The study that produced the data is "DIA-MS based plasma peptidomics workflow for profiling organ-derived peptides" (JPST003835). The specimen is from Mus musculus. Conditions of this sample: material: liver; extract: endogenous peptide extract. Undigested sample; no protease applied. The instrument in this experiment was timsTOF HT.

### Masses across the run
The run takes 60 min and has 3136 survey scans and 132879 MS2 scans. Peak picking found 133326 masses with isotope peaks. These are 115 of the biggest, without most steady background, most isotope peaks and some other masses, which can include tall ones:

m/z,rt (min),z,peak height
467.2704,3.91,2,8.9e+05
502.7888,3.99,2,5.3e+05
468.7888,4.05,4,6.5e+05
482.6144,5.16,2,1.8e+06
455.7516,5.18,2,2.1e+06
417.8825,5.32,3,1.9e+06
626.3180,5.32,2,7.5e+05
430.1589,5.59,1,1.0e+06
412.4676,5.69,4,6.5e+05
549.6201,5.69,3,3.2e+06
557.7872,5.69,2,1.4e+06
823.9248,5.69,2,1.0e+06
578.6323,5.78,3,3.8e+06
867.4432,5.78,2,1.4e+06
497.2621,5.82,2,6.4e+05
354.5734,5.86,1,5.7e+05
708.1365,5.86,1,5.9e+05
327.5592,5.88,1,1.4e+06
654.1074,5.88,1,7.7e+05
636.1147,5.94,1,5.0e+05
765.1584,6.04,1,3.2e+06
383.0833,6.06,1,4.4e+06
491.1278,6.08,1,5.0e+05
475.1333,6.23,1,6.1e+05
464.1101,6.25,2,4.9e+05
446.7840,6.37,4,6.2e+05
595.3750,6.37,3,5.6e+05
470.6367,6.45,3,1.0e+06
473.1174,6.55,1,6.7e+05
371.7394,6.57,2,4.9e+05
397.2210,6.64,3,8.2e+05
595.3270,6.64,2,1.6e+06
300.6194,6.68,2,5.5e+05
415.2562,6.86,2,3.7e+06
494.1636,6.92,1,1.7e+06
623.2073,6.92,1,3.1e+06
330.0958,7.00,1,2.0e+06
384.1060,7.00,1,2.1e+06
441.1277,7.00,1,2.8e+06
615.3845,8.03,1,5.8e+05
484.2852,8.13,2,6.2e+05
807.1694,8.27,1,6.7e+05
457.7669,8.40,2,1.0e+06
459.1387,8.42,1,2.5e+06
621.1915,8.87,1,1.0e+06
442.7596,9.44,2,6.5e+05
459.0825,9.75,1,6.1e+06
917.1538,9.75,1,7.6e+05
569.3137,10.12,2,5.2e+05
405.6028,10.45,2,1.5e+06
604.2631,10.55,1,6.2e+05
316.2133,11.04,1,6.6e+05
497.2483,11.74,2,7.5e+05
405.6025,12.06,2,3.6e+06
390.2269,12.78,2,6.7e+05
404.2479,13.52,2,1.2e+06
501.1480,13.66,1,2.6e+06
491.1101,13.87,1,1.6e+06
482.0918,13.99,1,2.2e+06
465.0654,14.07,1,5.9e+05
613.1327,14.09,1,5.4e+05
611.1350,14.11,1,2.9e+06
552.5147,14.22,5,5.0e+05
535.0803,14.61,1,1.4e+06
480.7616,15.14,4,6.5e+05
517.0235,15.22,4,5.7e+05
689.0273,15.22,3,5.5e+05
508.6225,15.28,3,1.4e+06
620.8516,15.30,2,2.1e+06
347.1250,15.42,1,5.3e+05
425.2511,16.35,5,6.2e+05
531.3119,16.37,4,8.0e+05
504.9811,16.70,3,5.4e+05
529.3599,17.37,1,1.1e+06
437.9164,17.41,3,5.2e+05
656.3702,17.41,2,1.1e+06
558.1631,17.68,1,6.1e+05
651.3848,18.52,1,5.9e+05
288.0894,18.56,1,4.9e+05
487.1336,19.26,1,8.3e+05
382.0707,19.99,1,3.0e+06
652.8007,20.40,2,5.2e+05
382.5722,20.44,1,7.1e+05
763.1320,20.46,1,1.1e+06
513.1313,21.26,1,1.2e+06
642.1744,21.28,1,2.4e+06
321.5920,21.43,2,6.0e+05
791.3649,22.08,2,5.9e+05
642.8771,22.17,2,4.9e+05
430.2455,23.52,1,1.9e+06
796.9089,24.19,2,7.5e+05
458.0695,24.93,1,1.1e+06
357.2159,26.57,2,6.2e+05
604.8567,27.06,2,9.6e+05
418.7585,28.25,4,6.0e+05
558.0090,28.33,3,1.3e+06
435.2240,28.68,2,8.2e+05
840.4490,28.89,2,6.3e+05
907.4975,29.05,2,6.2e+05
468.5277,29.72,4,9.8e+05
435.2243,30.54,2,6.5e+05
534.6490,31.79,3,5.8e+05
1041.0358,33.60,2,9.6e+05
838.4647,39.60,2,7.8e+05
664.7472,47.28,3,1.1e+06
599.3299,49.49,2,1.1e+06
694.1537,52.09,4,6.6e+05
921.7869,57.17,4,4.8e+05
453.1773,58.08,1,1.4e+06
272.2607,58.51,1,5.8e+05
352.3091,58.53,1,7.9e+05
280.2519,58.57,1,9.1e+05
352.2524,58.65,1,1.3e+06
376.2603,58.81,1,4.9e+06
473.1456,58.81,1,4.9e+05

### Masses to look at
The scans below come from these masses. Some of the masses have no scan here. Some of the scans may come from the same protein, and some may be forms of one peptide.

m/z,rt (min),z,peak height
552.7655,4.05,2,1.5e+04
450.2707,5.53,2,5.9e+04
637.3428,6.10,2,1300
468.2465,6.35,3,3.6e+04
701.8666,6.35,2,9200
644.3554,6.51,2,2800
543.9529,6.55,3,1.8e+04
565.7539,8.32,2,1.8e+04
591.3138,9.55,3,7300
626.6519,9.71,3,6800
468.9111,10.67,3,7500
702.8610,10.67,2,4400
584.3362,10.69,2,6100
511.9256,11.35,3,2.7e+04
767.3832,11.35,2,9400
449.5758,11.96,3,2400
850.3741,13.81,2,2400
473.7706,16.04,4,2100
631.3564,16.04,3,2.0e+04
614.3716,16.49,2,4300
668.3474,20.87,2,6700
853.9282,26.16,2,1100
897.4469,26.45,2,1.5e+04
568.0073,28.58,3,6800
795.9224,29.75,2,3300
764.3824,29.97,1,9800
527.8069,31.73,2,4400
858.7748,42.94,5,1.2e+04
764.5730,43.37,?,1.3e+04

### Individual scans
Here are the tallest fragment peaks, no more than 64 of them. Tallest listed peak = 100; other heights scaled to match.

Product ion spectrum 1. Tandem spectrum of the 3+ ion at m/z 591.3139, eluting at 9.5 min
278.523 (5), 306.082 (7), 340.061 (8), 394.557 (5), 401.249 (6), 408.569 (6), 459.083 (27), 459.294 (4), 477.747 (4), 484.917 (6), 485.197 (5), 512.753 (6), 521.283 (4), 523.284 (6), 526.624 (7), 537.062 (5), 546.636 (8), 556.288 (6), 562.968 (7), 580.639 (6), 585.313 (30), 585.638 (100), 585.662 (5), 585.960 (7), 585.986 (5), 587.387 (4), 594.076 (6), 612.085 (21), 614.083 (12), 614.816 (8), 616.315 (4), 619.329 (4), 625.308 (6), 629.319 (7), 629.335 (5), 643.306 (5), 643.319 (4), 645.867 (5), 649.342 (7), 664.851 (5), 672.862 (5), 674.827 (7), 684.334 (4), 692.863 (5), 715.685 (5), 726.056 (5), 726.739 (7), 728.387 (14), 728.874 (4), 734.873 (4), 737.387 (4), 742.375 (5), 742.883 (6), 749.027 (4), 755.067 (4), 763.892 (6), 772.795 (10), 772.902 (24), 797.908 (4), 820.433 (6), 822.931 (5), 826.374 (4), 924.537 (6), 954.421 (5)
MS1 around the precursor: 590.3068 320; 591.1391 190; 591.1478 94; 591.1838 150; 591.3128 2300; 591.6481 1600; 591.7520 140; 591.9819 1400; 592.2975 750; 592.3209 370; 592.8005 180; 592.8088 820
Top hit: QVAEGNKEDVDKAVKAA - near certain
Protein: Aldehyde dehydrogenase, mitochondrial (Aldh2, P47738)
Fragment assignments:
585.638	p-NH3^3+
585.313	p-H2O^3+
772.902	y15^2+
728.387	y14-H2O^2+
763.892	y15-H2O^2+
401.249	y8^2+
742.883	b14^2+ M+1
523.284	y10^2+
672.862	y13^2+
954.421	b9-NH3
742.375	b14^2+
728.874	y14-NH3^2+
587.387	y6
459.294	y5
684.334	b13-NH3^2+
797.908	b15-NH3^2+
737.387	y14^2+

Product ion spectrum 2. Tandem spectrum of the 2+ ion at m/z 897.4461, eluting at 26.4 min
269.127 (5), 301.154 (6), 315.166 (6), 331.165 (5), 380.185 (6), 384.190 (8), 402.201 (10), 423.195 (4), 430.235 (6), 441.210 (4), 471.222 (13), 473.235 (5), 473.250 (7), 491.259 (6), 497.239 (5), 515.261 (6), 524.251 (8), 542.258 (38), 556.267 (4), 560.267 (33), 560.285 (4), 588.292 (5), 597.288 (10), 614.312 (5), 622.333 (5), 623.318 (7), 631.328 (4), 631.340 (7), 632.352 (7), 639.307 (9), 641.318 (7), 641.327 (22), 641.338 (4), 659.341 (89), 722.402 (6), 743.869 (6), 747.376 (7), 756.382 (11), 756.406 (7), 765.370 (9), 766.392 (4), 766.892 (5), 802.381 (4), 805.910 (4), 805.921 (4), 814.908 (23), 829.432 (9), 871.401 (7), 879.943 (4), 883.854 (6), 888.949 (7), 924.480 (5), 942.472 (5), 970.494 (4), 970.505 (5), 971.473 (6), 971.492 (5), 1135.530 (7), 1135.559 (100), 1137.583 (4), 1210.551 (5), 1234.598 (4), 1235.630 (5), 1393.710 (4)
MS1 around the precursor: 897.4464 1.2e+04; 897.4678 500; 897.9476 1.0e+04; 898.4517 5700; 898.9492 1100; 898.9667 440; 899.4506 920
Top hit: SAAATSAVPAPNHQPEVF - near certain
Protein: Aldehyde dehydrogenase, mitochondrial (Aldh2, P47738)
Fragment assignments:
1135.559	y10
659.341	b8
542.258	b7-H2O
560.267	b7
814.908	b17^2+
641.327	b8-H2O
471.222	b6-H2O
756.382	b9
402.201	b5
765.370	b16^2+
384.190	b5-H2O
747.376	y14^2+
631.340	a8
315.166	int(AAAT)
301.154	b4
491.259	y4
331.165	int(AATS)
924.480	b11
588.292	b13^2+
473.235	y4-H2O
805.910	b17-H2O^2+
1234.598	y11

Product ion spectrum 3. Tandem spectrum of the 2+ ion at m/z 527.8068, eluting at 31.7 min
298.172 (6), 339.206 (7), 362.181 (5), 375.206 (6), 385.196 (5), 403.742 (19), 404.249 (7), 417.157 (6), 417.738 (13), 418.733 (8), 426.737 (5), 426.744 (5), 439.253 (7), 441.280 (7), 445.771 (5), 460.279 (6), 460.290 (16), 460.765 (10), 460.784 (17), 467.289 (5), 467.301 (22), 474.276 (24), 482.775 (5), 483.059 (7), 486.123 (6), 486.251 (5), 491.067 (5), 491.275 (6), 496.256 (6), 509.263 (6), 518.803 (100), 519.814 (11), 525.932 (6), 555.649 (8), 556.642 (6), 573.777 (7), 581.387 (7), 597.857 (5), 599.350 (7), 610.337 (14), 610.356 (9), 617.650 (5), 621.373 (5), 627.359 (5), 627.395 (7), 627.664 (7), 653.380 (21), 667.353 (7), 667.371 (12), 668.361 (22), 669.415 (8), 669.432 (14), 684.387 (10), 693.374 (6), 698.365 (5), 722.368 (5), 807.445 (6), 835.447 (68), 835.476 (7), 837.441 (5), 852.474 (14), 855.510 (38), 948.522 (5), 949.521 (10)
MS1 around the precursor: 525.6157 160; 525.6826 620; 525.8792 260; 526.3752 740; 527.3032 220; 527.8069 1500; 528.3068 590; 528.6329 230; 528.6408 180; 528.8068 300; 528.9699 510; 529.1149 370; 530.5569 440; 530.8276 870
Top hit: QAWKLGPALA - near certain
Protein: Aldehyde dehydrogenase, mitochondrial (Aldh2, P47738)
Fragment assignments:
518.803	p-H2O^2+
835.447	b8-NH3
855.510	y8
474.276	b9-H2O^2+
852.474	b8
669.432	y7
610.337	b5-NH3
417.738	b8-H2O^2+
684.387	b6
667.353	b6-NH3
339.206	int(LGPA)
426.737	b8^2+
948.522	b9-NH3
627.359	b5

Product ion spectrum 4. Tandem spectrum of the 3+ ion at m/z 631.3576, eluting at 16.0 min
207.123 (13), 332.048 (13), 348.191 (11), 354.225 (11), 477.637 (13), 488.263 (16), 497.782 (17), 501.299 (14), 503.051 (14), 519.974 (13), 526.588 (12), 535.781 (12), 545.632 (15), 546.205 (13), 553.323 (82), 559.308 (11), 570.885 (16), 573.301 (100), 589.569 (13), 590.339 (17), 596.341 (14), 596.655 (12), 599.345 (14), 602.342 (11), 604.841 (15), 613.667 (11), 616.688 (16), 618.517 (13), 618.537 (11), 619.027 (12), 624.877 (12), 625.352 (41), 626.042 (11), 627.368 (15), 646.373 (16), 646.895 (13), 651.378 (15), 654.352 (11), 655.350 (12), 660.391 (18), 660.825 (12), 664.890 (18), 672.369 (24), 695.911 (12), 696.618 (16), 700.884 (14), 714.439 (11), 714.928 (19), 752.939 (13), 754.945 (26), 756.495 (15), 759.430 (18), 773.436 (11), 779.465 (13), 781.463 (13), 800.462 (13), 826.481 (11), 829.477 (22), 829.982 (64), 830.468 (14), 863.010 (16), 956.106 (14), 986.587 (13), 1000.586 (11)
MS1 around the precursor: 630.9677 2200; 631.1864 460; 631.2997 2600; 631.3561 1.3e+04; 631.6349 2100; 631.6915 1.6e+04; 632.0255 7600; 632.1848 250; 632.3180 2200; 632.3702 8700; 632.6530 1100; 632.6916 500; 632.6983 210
Top hit: AYTEVKTVTVKVPQKNS - near certain
Protein: Aldehyde dehydrogenase, mitochondrial (Aldh2, P47738)
Fragment assignments:
573.301	y5
553.323	y15^3+
625.352	p-H2O^3+
672.369	y6
829.477	y15^2+
660.391	b12^2+
664.890	y12^2+
488.263	b9-H2O^2+
651.378	b12-H2O^2+
800.462	y7
655.350	y6-NH3
348.191	y3
1000.586	y9
654.352	y6-H2O
602.342	b11-NH3^2+
714.439	y13^2+

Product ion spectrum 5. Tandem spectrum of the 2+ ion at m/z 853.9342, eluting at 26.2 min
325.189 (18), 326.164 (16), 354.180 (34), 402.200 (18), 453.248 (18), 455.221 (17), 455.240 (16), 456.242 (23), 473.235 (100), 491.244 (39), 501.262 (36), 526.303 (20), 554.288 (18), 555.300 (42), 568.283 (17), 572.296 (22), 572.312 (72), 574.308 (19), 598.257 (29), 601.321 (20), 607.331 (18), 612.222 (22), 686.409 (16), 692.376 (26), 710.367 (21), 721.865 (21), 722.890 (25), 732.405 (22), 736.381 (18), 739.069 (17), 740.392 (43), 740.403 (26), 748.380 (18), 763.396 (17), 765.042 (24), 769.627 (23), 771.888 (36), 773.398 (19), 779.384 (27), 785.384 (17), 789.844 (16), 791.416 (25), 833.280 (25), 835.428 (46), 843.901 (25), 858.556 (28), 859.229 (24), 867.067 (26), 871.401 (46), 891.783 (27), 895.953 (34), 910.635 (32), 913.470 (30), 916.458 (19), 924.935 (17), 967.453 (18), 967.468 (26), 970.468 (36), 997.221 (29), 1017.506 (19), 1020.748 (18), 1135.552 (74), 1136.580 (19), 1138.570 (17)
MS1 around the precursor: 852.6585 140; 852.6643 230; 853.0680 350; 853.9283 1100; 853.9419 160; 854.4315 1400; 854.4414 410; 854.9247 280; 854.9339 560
Relative to scan 2, this peptide measures about 87.02 Da lighter. The peaks in common include scan 2's y10. Moved by the same mass, divided by the ion's charge: scan 2's b7 to 473.235 (b6 here), b8 to 572.312 (b7 here), b16^2+ to 721.865 (b15^2+ here).
Top hit: AAATSAVPAPNHQPEVF - very likely
Protein: Aldehyde dehydrogenase, mitochondrial (Aldh2, P47738)
Fragment assignments:
473.235	b6
1135.552	y10
572.312	b7
740.392	b9
491.244	y4
967.468	y8
721.865	b15^2+
402.200	b5
554.288	b7-H2O
568.283	y10^2+
455.221	b6-H2O

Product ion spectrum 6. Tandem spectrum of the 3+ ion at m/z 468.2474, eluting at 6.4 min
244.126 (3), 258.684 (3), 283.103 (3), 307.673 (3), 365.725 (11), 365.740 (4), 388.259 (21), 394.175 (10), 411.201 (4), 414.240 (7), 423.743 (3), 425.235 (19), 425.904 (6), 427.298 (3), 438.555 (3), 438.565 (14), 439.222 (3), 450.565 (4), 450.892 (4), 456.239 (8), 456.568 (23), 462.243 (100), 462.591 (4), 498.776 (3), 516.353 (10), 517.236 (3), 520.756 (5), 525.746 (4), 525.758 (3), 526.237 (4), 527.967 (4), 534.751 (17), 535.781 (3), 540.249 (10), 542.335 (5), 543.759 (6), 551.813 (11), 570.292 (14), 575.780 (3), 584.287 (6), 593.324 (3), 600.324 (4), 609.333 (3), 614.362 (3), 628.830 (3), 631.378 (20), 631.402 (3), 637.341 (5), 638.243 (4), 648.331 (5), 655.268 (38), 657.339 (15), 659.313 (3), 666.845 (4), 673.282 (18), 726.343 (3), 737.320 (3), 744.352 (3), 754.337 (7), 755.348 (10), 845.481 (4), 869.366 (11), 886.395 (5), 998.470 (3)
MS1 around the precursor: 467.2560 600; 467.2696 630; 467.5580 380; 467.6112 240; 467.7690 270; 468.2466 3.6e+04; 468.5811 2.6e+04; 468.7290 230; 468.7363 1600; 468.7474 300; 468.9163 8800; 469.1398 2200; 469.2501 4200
Top hit: EGNKEDVDKAVKA - near certain
Protein: Aldehyde dehydrogenase, mitochondrial (Aldh2, P47738)
Fragment assignments:
462.243	p-H2O^3+
655.268	b6-H2O
388.259	y4
631.378	y6
425.235	y12^3+
673.282	b6
534.751	b10-H2O^2+
657.339	b12^2+
869.366	b8-H2O
365.725	y7^2+
551.813	y10^2+
516.353	y5
540.249	b5-H2O
754.337	b7-H2O
414.240	y8-H2O^2+
543.759	b10^2+
584.287	b11-H2O^2+
648.331	b12-H2O^2+
637.341	y12^2+
600.324	y11-NH3^2+
411.201	b4-H2O
845.481	y8
283.103	b3-H2O
258.684	y5^2+
614.362	y6-NH3
628.830	y12-NH3^2+

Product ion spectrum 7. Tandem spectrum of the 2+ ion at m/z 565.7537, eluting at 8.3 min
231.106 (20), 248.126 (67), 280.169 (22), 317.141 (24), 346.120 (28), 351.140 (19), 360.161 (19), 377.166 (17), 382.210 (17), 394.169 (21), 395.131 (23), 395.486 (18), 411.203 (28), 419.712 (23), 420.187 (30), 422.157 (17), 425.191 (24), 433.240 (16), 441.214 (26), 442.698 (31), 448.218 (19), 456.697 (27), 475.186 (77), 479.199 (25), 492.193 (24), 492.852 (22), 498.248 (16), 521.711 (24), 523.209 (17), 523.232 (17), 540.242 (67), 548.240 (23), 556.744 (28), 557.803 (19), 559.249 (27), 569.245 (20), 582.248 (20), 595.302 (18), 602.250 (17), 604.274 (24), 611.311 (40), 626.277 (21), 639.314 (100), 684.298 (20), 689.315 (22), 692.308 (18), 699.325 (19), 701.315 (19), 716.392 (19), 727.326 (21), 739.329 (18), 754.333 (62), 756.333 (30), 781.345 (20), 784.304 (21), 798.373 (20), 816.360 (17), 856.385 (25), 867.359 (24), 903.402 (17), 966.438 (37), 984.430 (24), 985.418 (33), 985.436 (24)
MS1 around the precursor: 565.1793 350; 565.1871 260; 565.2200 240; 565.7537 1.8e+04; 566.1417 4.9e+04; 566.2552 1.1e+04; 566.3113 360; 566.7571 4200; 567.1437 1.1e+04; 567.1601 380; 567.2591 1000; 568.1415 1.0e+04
Top hit: EQGPQVDETQ - near certain
Protein: Aldehyde dehydrogenase, mitochondrial (Aldh2, P47738)
Fragment assignments:
639.314	b6
540.242	b5
248.126	y2
754.333	b7
611.311	a6
556.744	p-H2O^2+
856.385	y8-NH3
985.436	b9 M+1
492.193	y4
984.430	b9
394.169	b4-H2O
798.373	y7-H2O
701.315	y6-H2O
523.209	b5-NH3
382.210	int(GPQV)
816.360	y7
377.166	y3

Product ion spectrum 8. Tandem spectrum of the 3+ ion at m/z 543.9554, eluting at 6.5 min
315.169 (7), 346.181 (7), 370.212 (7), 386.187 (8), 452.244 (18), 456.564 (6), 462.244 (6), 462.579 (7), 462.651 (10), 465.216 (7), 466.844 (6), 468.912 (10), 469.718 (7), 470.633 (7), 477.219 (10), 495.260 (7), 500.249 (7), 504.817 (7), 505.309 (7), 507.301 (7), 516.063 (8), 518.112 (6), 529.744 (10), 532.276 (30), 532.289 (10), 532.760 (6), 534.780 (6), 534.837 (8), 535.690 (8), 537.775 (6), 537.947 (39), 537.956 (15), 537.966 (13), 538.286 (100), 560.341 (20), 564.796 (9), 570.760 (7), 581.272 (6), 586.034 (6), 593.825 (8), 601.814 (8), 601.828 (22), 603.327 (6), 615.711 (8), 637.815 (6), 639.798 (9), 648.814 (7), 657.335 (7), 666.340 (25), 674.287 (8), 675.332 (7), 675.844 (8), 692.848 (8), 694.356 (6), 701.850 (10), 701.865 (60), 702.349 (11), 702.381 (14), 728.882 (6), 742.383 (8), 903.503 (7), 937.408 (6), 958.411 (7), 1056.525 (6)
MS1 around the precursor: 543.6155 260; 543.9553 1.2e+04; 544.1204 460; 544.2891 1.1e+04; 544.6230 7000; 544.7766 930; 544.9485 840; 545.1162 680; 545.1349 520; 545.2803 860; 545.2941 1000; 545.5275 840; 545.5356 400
Compared with scan 1, the neutral mass is about 142.08 Da lighter. The peaks in common include that scan's b14^2+. Moved by the same mass, divided by the ion's charge: scan 1's y10^2+ to 452.244 (y8^2+ here), y13^2+ to 601.828 (y11^2+ here), y14^2+ to 666.340 (y12^2+ here), y15^2+ to 701.865 (y13^2+ here).
Top hit: QVAEGNKEDVDKAVK - near certain
Protein: Aldehyde dehydrogenase, mitochondrial (Aldh2, P47738)
Fragment assignments:
538.286	p-NH3^3+
701.865	y13^2+
537.947	p-H2O^3+
666.340	y12^2+
601.828	y11^2+
560.341	y5
452.244	y8^2+
477.219	b9-H2O^2+
564.796	y10-NH3^2+
692.848	b13^2+
742.383	b14^2+
648.814	b12-NH3^2+
315.169	int(DKA)
657.335	y12-H2O^2+
581.272	b6-H2O

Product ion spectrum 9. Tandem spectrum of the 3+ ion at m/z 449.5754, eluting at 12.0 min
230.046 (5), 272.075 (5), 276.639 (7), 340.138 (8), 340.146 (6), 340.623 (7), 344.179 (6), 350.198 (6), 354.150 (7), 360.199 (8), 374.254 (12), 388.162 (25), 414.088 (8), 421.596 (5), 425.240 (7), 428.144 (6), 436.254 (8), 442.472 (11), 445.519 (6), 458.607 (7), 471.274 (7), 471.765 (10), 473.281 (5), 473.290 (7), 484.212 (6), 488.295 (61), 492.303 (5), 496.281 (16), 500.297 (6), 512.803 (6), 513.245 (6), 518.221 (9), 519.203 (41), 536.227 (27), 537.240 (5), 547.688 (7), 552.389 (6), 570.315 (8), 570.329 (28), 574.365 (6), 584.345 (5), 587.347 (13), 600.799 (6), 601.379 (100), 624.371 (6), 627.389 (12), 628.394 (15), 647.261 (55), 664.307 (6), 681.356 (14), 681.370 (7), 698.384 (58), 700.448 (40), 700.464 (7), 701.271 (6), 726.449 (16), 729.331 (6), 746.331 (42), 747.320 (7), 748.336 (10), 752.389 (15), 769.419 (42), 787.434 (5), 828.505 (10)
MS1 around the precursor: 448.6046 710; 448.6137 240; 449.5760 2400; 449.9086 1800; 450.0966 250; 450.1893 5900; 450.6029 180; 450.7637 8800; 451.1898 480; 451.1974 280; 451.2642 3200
Top hit: HSYMQVINARK - near certain
Protein: Interferon-activable protein 204 (Ifi204, P0DOV2)
Fragment assignments:
601.379	y5
488.295	y4
647.261	b5
746.331	b6
519.203	b4
700.448	y6
388.162	b3
374.254	y3
828.505	y7
471.765	y8-NH3^2+
600.799	b10^2+

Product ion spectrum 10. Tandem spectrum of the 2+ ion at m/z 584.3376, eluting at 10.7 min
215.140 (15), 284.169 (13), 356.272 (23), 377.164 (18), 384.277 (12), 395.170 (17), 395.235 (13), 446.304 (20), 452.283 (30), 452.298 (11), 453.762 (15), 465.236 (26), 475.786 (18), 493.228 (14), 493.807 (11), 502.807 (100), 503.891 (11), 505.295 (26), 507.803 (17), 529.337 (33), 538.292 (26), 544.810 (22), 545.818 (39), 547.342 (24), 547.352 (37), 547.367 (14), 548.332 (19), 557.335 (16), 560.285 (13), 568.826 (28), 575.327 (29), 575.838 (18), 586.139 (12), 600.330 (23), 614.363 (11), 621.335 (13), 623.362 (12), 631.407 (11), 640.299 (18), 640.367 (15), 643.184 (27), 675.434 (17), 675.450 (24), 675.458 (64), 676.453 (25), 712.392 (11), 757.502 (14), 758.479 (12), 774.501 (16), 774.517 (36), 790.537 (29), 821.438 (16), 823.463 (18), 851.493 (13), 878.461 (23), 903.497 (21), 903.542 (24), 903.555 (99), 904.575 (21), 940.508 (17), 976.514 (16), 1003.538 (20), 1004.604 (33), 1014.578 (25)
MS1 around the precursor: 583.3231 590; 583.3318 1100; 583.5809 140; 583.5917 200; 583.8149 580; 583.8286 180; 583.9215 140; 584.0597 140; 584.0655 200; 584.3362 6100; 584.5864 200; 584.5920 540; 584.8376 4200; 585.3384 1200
Top hit: YTEVKTVTVK - near certain
Protein: Aldehyde dehydrogenase, mitochondrial (Aldh2, P47738)
Fragment assignments:
502.807	y9^2+
903.555	y8
1004.604	y9
529.337	y5-H2O
452.283	y8^2+
575.327	p-H2O^2+
465.236	a4
547.342	y5
1003.538	b9-H2O
446.304	y4
675.434	y6
821.438	b7
774.501	y7
493.228	b4
621.335	b5
493.807	y9-H2O^2+

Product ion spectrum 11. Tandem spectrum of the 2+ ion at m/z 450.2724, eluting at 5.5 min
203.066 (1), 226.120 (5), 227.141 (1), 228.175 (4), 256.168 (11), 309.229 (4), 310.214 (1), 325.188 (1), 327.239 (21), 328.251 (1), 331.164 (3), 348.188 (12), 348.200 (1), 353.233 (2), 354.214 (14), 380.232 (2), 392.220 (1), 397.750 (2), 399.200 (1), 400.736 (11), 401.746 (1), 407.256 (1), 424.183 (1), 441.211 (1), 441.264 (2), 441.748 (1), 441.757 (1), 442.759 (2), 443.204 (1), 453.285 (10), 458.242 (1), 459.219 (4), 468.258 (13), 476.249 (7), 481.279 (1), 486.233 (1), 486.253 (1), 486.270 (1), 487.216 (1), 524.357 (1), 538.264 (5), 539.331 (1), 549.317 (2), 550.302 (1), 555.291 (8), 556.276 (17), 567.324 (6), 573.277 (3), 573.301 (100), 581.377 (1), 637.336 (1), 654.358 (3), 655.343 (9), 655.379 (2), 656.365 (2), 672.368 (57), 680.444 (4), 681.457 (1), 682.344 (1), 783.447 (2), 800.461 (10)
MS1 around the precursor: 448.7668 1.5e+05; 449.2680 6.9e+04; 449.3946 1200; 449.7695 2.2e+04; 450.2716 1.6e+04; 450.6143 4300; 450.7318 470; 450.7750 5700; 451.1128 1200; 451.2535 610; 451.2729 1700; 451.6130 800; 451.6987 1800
Against scan 4, the neutral mass is about 992.52 Da lighter. Shared peaks include that scan's y3, y5, y6 and y7.
Top hit: VKVPQKNS - near certain
Protein: Aldehyde dehydrogenase, mitochondrial (Aldh2, P47738)
Fragment assignments:
573.301	y5
672.368	y6
327.239	b3
556.276	y5-NH3
354.214	int(PQK)
468.258	int(PQKN)
348.188	y3
400.736	y7^2+
453.285	int(KVPQ)
800.461	y7
655.343	y6-NH3
555.291	y5-H2O
476.249	y4
226.120	int(PQ)
309.229	b3-H2O
680.444	b6
459.219	y4-NH3
228.175	b2
331.164	y3-NH3
654.358	y6-H2O
783.447	y7-NH3
397.750	b7^2+
441.264	p-H2O^2+
458.242	y4-H2O
441.757	p-NH3^2+
203.066	y2-NH3
392.220	y7-NH3^2+
325.188	int(VPQ)
310.214	b3-NH3

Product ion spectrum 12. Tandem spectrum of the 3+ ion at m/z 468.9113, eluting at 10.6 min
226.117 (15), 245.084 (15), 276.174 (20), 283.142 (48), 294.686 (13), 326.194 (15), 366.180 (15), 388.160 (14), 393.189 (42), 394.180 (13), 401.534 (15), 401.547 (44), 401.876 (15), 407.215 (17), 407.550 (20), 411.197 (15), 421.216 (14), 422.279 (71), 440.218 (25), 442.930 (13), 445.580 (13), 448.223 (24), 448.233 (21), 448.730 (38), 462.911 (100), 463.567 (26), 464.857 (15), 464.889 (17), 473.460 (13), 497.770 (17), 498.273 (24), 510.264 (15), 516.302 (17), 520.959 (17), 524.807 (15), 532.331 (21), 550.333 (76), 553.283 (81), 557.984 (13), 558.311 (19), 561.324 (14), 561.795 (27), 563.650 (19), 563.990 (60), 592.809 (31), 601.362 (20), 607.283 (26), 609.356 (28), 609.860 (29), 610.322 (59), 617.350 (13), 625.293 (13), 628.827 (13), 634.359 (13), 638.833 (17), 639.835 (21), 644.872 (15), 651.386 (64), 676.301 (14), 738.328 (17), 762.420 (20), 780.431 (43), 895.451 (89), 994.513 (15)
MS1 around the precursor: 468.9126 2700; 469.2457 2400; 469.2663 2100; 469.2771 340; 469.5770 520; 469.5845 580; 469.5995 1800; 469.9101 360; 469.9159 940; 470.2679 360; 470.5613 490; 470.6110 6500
Top hit: QGPQVDETQFKK - near certain
Protein: Aldehyde dehydrogenase, mitochondrial (Aldh2, P47738)
Fragment assignments:
462.911	p-H2O^3+
895.451	y7
553.283	y9-NH3^2+
550.333	y4
422.279	y3
651.386	y5
610.322	y10^2+
283.142	b3
780.431	y6
393.189	b4-H2O
561.795	y9^2+
607.283	b6-H2O
440.218	int(PQVD)
448.233	y7^2+
276.174	int(FK)
407.550	y10^3+ M+1
762.420	y6-H2O
407.215	y10^3+
497.770	y8^2+
638.833	y11^2+
510.264	b5
226.117	int(PQ)
326.194	y5^2+
994.513	y8
411.197	b4
625.293	b6
634.359	y5-NH3

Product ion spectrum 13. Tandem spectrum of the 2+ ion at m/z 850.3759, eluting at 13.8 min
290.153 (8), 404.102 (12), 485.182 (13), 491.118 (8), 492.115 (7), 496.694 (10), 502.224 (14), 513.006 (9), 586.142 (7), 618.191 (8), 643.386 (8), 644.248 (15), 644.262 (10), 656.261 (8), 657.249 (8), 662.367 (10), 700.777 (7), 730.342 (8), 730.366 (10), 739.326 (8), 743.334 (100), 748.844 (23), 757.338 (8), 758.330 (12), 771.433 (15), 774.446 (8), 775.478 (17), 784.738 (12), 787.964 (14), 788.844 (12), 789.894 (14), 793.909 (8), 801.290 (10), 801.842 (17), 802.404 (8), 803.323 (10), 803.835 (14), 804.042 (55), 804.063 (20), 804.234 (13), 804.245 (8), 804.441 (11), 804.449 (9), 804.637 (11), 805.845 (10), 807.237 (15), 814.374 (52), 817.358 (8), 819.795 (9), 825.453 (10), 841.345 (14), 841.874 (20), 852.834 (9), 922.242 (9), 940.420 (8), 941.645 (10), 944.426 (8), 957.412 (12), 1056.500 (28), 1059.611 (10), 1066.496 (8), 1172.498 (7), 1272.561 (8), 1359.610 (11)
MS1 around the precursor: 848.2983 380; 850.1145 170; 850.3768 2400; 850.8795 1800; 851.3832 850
Top hit: GPGESSELEAPGSPDDR - very likely
Protein: Transmembrane protein 242 (Tmem242, Q8VCR3)
Fragment assignments:
743.334	y7
814.374	y8
1056.500	y10
841.874	p-NH3^2+
644.248	b7
502.224	y4
957.412	b10
1359.610	y13
739.326	b8-H2O
1272.561	y12
757.338	b8

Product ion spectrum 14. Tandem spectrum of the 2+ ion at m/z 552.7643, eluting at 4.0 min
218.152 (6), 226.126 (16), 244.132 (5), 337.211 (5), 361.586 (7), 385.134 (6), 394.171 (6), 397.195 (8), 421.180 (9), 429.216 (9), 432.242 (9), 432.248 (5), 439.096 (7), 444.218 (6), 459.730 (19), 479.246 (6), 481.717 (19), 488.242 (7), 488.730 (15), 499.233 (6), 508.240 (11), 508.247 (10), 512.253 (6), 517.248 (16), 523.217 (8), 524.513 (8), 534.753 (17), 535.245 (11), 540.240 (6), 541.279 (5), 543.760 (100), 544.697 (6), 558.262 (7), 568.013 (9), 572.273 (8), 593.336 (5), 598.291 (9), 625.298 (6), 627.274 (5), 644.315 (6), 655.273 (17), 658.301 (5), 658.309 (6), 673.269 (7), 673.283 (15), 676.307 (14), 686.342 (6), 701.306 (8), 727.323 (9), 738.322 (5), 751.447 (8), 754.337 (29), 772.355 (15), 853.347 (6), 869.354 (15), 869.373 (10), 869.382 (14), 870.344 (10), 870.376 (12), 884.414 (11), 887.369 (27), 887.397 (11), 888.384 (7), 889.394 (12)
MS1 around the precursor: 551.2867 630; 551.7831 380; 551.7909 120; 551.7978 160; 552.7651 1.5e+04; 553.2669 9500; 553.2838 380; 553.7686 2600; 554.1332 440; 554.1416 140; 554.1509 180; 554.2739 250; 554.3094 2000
Compared with scan 6, the neutral mass is about 298.21 Da lighter. The peaks in common include scan 6's b6. Moved by the same mass, divided by the ion's charge: that scan's b12^2+ to 508.240 (b9^2+ here), y5 to 218.152 (y2 here), y12^2+ to 488.242 (y9^2+ here).
Top hit: EGNKEDVDKA - near certain
Protein: Aldehyde dehydrogenase, mitochondrial (Aldh2, P47738)
Fragment assignments:
543.760	p-H2O^2+
754.337	b7-H2O
887.369	b8
459.730	y8^2+
655.273	b6-H2O
673.283	b6
869.354	b8-H2O
772.355	b7
676.307	y6
508.240	b9^2+
870.344	b8-NH3
429.216	b4
558.262	b5
488.242	y9^2+
218.152	y2
499.233	b9-H2O^2+
479.246	y9-H2O^2+
540.240	b5-H2O
244.132	int(DK)
658.301	y6-H2O
432.248	y4

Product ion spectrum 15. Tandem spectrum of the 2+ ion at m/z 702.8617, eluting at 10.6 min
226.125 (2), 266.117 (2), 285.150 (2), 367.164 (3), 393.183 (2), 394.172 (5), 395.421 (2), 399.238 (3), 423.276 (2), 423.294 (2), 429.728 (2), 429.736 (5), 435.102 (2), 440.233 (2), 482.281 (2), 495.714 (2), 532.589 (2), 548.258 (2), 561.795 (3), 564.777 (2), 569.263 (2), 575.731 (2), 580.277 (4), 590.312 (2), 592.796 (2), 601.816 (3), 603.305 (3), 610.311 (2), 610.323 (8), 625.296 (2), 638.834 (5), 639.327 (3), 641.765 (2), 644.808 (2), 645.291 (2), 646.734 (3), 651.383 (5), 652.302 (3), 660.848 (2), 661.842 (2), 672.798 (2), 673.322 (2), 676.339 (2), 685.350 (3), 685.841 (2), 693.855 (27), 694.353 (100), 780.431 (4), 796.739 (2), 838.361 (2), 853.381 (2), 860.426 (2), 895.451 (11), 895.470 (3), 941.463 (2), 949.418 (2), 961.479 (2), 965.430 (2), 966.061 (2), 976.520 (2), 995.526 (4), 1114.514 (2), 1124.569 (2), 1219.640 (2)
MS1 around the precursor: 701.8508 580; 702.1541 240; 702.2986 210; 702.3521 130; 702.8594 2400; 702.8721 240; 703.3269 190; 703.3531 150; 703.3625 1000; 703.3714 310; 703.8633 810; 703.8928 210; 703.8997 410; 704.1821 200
Same neutral mass as scan 12, in a different charge state and at about the same time. Recurring here: that scan's b6, y5, y6, y7, y9^2+, y10^2+ and y11^2+.
Top hit: QGPQVDETQFKK - near certain
Protein: Aldehyde dehydrogenase, mitochondrial (Aldh2, P47738)
Fragment assignments:
694.353	p-NH3^2+
693.855	p-H2O^2+
895.451	y7
610.323	y10^2+
394.172	b4-NH3
651.383	y5
638.834	y11^2+
780.431	y6
561.795	y9^2+
601.816	y10-NH3^2+
266.117	b3-NH3
393.183	b4-H2O
976.520	y8-H2O
838.361	b8-NH3
965.430	b9-H2O
625.296	b6
1219.640	y10
569.263	int(PQVDE)

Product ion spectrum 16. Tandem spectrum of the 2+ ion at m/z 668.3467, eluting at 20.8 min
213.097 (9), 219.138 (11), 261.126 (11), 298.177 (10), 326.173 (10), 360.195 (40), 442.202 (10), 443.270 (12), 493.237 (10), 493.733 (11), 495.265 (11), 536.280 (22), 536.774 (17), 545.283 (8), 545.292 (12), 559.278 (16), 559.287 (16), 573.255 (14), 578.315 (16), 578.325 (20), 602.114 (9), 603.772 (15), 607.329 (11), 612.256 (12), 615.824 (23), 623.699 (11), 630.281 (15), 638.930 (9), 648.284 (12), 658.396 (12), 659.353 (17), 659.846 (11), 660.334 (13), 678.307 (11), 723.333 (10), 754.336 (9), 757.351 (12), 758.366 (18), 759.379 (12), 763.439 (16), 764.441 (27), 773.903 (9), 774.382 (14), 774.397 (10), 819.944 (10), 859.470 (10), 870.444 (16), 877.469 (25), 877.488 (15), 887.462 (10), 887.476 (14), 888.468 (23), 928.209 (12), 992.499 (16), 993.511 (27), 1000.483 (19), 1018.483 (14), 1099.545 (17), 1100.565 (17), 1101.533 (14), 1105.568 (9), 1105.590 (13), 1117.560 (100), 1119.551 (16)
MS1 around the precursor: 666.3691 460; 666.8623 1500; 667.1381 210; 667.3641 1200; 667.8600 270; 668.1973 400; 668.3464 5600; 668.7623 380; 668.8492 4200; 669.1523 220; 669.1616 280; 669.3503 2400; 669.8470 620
Top hit: ETLDNGKPYVIS - near certain
Protein: Aldehyde dehydrogenase, mitochondrial (Aldh2, P47738)
Fragment assignments:
1117.560	b10
360.195	int(PYV)
877.469	y8
615.824	b11^2+
1000.483	b9-H2O
758.366	b7
1099.545	b10-H2O
763.439	y7
559.278	b10^2+
578.315	y5
992.499	y9
630.281	b6
573.255	b5
1018.483	b9
1105.590	y10
612.256	b6-H2O
219.138	y2
859.470	y8-H2O
326.173	b3-H2O

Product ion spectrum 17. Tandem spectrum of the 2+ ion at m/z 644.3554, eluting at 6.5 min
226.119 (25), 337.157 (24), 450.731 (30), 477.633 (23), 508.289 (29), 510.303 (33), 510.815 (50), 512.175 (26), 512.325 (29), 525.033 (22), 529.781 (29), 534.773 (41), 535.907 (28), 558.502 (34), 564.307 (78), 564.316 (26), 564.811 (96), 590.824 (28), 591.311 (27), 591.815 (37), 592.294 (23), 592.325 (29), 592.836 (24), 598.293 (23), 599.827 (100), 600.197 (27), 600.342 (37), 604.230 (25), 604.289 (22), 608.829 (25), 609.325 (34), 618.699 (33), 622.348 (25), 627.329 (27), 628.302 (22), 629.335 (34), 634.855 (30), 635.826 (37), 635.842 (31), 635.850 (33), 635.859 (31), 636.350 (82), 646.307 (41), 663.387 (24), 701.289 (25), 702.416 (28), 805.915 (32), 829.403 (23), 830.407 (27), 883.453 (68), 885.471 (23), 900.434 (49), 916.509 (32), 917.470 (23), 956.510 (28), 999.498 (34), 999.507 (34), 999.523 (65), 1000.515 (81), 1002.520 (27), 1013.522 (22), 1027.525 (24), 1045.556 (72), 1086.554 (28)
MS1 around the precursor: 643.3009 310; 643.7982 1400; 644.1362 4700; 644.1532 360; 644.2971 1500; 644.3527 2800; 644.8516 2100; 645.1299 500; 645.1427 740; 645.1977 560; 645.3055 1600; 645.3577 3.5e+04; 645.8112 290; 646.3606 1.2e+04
Top hit: NKEDVDKAVKAA - near certain
Protein: Aldehyde dehydrogenase, mitochondrial (Aldh2, P47738)
Fragment assignments:
599.827	b11^2+
564.811	b10^2+ M+1
564.307	b10^2+
1045.556	y10
900.434	b8
591.815	b11-NH3^2+ M+1
999.507	b9
916.509	y9
635.842	p-NH3^2+
450.731	b8^2+
702.416	y7
590.824	b11-H2O^2+
591.311	b11-NH3^2+
226.119	b2-NH3
1027.525	y10-H2O
829.403	b7

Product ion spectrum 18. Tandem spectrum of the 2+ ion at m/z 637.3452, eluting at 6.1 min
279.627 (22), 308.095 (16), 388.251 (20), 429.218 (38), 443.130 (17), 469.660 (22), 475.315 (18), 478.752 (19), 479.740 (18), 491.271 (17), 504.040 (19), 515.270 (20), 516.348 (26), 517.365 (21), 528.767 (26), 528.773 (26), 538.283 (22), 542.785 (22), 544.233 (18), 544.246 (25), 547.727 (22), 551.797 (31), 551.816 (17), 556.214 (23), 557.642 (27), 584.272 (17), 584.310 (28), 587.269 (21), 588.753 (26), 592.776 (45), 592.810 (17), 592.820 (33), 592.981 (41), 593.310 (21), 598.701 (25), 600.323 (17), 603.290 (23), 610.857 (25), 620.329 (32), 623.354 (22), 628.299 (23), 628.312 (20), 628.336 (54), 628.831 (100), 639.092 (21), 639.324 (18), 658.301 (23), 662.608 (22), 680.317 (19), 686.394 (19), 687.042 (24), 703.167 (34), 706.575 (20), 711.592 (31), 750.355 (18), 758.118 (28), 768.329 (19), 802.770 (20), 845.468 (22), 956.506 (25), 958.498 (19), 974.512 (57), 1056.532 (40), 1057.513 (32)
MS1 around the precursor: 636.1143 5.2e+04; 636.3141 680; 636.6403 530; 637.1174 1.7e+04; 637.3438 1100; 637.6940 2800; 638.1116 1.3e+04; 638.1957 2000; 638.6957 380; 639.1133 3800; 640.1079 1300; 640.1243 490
Relative to scan 6, the neutral mass is about 129.04 Da lighter. Recurring here: scan 6's y4, y5, y8 and y10^2+. Shifted by that mass, divided by the ion's charge: scan 6's b6 to 544.233 (b5 here), b12^2+ to 592.820 (b11^2+ here).
Top hit: GNKEDVDKAVKA - near certain
Protein: Aldehyde dehydrogenase, mitochondrial (Aldh2, P47738)
Fragment assignments:
628.831	p-NH3^2+
974.512	y9
628.336	p-H2O^2+
1056.532	b10
592.820	b11^2+
584.310	b11-NH3^2+
516.348	y5
528.767	b10^2+
956.506	y9-H2O
845.468	y8
388.251	y4
478.752	y9-H2O^2+
544.233	b5
600.323	y11-NH3^2+
551.816	y10^2+

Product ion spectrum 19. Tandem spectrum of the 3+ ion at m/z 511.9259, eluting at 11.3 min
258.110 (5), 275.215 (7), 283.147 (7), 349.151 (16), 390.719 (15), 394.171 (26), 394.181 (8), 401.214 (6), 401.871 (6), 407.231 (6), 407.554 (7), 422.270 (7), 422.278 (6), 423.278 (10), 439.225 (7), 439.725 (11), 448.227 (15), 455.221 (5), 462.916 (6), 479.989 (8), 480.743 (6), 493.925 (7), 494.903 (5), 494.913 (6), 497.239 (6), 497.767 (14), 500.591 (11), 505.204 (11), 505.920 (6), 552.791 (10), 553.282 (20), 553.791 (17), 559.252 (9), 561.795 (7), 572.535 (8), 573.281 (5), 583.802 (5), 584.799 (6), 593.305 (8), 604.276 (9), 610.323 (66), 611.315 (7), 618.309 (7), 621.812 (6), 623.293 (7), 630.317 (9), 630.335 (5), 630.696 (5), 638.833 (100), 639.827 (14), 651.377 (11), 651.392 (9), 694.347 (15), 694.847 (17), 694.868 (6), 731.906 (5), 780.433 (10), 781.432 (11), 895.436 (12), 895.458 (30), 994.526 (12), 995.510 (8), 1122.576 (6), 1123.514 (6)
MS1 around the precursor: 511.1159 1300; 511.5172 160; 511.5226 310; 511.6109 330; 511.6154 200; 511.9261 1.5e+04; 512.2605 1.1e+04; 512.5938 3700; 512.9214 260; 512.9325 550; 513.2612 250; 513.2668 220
Against scan 12, this peptide measures about 129.04 Da heavier. Shared peaks include that scan's y6, y7, y7^2+, y8, y8^2+, y9^2+, y10^2+ and y11^2+. Moved by the same mass, divided by the ion's charge: scan 12's y5^2+ to 390.719 (y6^2+ here).
Top hit: EQGPQVDETQFKK - near certain
Protein: Aldehyde dehydrogenase, mitochondrial (Aldh2, P47738)
Fragment assignments:
638.833	y11^2+
610.323	y10^2+
895.458	y7
394.171	b4-H2O
553.282	y9-NH3^2+
694.847	y12-NH3^2+ M+1
448.227	y7^2+
694.347	y12-NH3^2+
390.719	y6^2+
497.767	y8^2+
994.526	y8
552.791	y9-H2O^2+
780.433	y6
630.317	y11-NH3^2+
651.392	y5
561.795	y9^2+
439.225	y7-H2O^2+
1122.576	y9
422.278	y3
505.920	p-H2O^3+
258.110	b2

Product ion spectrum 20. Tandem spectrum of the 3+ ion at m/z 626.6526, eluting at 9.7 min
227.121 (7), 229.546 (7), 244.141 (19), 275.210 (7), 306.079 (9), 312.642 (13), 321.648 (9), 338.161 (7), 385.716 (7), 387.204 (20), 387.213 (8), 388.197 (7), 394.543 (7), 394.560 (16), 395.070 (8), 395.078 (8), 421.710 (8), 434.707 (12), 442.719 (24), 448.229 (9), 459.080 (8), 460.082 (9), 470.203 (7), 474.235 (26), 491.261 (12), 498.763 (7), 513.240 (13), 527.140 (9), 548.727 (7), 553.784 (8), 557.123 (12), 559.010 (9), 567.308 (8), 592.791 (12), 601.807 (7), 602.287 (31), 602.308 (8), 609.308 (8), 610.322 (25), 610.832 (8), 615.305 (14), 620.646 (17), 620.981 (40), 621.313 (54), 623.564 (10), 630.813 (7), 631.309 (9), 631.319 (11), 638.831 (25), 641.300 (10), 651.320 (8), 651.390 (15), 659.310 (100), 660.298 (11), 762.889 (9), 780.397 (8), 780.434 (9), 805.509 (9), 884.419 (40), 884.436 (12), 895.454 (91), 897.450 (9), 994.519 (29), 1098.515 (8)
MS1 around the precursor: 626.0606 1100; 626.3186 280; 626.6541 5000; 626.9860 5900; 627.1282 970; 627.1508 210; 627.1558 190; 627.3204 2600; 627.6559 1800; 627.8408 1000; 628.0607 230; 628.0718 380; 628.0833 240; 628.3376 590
Compared with scan 19, this peptide measures about 344.18 Da heavier. Shared peaks include scan 19's y5, y6, y7, y7^2+, y8, y10^2+ and y11^2+. Moved by the same mass: that scan's b2 to 602.287 (b5 here).
Top hit: SRTEQGPQVDETQFKK - near certain
Protein: Aldehyde dehydrogenase, mitochondrial (Aldh2, P47738)
Fragment assignments:
659.310	b6
895.454	y7
621.313	p-NH3^3+ M+1
620.981	p-NH3^3+
884.419	b8
602.287	b5
994.519	y8
474.235	b4
638.831	y11^2+
610.322	y10^2+
442.719	b8^2+
244.141	b2
620.646	p-H2O^3+
651.390	y5
631.319	a6
641.300	b6-H2O
448.229	y7^2+
321.648	b6-NH3^2+
780.434	y6
602.308	y10-NH3^2+ M+1
1098.515	b10
275.210	y2
601.807	y10-NH3^2+

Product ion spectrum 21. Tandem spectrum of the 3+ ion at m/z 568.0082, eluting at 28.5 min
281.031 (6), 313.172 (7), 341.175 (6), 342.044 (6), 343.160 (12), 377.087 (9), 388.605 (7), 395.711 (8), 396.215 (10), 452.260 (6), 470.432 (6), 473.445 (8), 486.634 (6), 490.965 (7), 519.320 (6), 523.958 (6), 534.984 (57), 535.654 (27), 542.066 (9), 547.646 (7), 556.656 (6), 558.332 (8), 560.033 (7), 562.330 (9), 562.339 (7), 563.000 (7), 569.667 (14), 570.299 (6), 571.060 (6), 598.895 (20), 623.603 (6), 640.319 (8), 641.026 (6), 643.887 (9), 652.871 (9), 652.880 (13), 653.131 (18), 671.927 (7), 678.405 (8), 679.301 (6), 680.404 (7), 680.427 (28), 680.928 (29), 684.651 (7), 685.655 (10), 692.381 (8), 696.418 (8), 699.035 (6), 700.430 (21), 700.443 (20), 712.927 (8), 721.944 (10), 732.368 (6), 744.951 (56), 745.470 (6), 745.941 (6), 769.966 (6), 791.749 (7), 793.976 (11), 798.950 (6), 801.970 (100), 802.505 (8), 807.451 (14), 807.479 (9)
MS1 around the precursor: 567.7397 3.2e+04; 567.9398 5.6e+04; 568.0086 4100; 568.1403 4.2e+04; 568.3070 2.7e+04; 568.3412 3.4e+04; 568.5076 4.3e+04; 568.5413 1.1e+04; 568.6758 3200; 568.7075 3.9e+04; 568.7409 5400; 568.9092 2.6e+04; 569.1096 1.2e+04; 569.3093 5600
Top hit: VNEYKRIVLLRGLE - near certain
Protein: Interferon-activable protein 204 (Ifi204, P0DOV2) (or a close relative)
Fragment assignments:
801.970	y13^2+
534.984	y13^3+
744.951	y12^2+
680.928	y11^2+ M+1
680.427	y11^2+
700.430	y6
598.895	y10^2+
343.160	b3
562.330	p-NH3^3+
558.332	b9^2+
395.711	b6^2+
712.927	b12-NH3^2+
452.260	b7^2+

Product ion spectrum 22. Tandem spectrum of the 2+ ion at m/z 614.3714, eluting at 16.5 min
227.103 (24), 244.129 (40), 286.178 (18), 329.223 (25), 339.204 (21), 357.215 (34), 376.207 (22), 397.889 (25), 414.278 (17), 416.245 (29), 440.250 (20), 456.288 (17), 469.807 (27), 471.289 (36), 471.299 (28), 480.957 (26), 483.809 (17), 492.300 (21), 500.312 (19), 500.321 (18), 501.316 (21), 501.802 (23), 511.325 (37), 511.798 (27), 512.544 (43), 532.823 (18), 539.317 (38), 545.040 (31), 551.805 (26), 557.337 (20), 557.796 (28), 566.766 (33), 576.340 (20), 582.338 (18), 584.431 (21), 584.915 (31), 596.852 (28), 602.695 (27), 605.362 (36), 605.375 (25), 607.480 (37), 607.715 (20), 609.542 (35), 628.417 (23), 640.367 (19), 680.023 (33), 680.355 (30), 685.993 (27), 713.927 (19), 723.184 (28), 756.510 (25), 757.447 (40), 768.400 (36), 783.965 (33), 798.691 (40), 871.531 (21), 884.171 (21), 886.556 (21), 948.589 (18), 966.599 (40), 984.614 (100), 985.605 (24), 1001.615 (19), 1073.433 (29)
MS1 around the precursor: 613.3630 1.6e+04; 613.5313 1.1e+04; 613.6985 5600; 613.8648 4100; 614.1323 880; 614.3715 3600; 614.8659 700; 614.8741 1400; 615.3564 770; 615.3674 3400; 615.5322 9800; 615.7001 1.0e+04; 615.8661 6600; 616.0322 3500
Top hit: EVKTVTVKVPQ - near certain
Protein: Aldehyde dehydrogenase, mitochondrial (Aldh2, P47738)
Fragment assignments:
984.614	b9
966.599	b9-H2O
244.129	y2
757.447	b7
539.317	b5-H2O
605.362	p-H2O^2+
471.289	y4
357.215	b3
329.223	a3
227.103	y2-NH3
871.531	y8
339.204	b3-H2O
440.250	b4-H2O
557.337	b5
500.312	y9^2+
640.367	b6-H2O
532.823	b10-NH3^2+
483.809	b9-H2O^2+

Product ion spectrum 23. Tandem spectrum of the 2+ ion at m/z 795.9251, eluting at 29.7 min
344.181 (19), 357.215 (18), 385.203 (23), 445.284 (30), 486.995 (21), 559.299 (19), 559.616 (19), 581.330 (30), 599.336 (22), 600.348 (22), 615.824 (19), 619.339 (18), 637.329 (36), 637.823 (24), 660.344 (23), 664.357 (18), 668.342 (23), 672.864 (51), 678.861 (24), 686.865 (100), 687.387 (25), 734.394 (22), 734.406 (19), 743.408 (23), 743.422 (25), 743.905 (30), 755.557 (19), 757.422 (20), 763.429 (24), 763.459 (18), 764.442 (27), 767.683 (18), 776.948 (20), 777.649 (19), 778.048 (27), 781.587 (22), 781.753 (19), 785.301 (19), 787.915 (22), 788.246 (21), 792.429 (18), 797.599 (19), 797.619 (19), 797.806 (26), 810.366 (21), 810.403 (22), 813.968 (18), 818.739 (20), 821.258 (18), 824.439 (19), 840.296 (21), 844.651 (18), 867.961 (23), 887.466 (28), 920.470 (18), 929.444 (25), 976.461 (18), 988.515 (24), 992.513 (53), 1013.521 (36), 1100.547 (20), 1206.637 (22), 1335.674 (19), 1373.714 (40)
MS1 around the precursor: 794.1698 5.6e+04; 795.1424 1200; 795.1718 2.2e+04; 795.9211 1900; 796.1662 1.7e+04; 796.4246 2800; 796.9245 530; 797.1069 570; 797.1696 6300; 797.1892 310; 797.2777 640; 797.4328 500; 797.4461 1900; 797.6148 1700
Relative to scan 16, this peptide measures about 255.16 Da heavier. Shared peaks include scan 16's y7 and y9. Shifted by that mass, divided by the ion's charge: that scan's b7 to 1013.521 (b10 here), b10^2+ to 686.865 (b13^2+ here), b11^2+ to 743.408 (b14^2+ here).
Top hit: AALETLDNGKPYVIS - near certain
Protein: Aldehyde dehydrogenase, mitochondrial (Aldh2, P47738)
Fragment assignments:
686.865	b13^2+
992.513	y9
637.329	b12^2+
1013.521	b10
743.905	b14^2+ M+1
581.330	b6-H2O
763.429	y7
743.408	b14^2+
668.342	y12^2+
385.203	b4
734.394	b14-H2O^2+
1206.637	y11
810.403	b8-H2O
599.336	b6
344.181	int(LET)
1335.674	y12
357.215	a4

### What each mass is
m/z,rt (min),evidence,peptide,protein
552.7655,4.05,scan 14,EGNKEDVDKA,Aldh2
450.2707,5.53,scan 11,VKVPQKNS,Aldh2
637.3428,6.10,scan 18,GNKEDVDKAVKA,Aldh2
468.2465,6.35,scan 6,EGNKEDVDKAVKA,Aldh2
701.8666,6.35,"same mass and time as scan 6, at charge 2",EGNKEDVDKAVKA,Aldh2
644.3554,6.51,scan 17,NKEDVDKAVKAA,Aldh2
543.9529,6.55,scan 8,QVAEGNKEDVDKAVK,Aldh2
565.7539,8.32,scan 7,EQGPQVDETQ,Aldh2
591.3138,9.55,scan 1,QVAEGNKEDVDKAVKAA,Aldh2
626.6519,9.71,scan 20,SRTEQGPQVDETQFKK,Aldh2
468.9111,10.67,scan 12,QGPQVDETQFKK,Aldh2
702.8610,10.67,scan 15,QGPQVDETQFKK,Aldh2
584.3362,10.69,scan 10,YTEVKTVTVK,Aldh2
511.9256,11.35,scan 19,EQGPQVDETQFKK,Aldh2
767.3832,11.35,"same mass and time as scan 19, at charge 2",EQGPQVDETQFKK,Aldh2
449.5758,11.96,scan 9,HSYMQVINARK,Ifi204
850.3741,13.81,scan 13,GPGESSELEAPGSPDDR,Tmem242
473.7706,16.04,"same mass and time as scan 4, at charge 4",AYTEVKTVTVKVPQKNS,Aldh2
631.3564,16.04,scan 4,AYTEVKTVTVKVPQKNS,Aldh2
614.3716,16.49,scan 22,EVKTVTVKVPQ,Aldh2
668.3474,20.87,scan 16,ETLDNGKPYVIS,Aldh2
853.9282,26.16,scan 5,AAATSAVPAPNHQPEVF,Aldh2
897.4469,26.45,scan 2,SAAATSAVPAPNHQPEVF,Aldh2
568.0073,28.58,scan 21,VNEYKRIVLLRGLE,Ifi204 (or a close relative)
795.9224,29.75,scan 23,AALETLDNGKPYVIS,Aldh2
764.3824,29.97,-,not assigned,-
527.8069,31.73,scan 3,QAWKLGPALA,Aldh2
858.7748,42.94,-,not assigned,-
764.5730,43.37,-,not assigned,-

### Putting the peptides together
- Scans 1, 2, 3, 4, 5, 6, 7, 8, 10, 11, 12, 14, 15, 16, 17, 18, 19, 20, 22 and 23: 19 peptides of Aldehyde dehydrogenase, mitochondrial (Aldh2, P47738). These scans cover residues 20-37, 69-85, 122-136, 194-203, 356-371 and 503-519 of its 519 residues.
- Scans 9 and 21: 2 peptides of Interferon-activable protein 204 (Ifi204, P0DOV2). These scans cover residues 2-15 and 609-619 of its 619 residues. 1 of the peptides could also come from a close relative.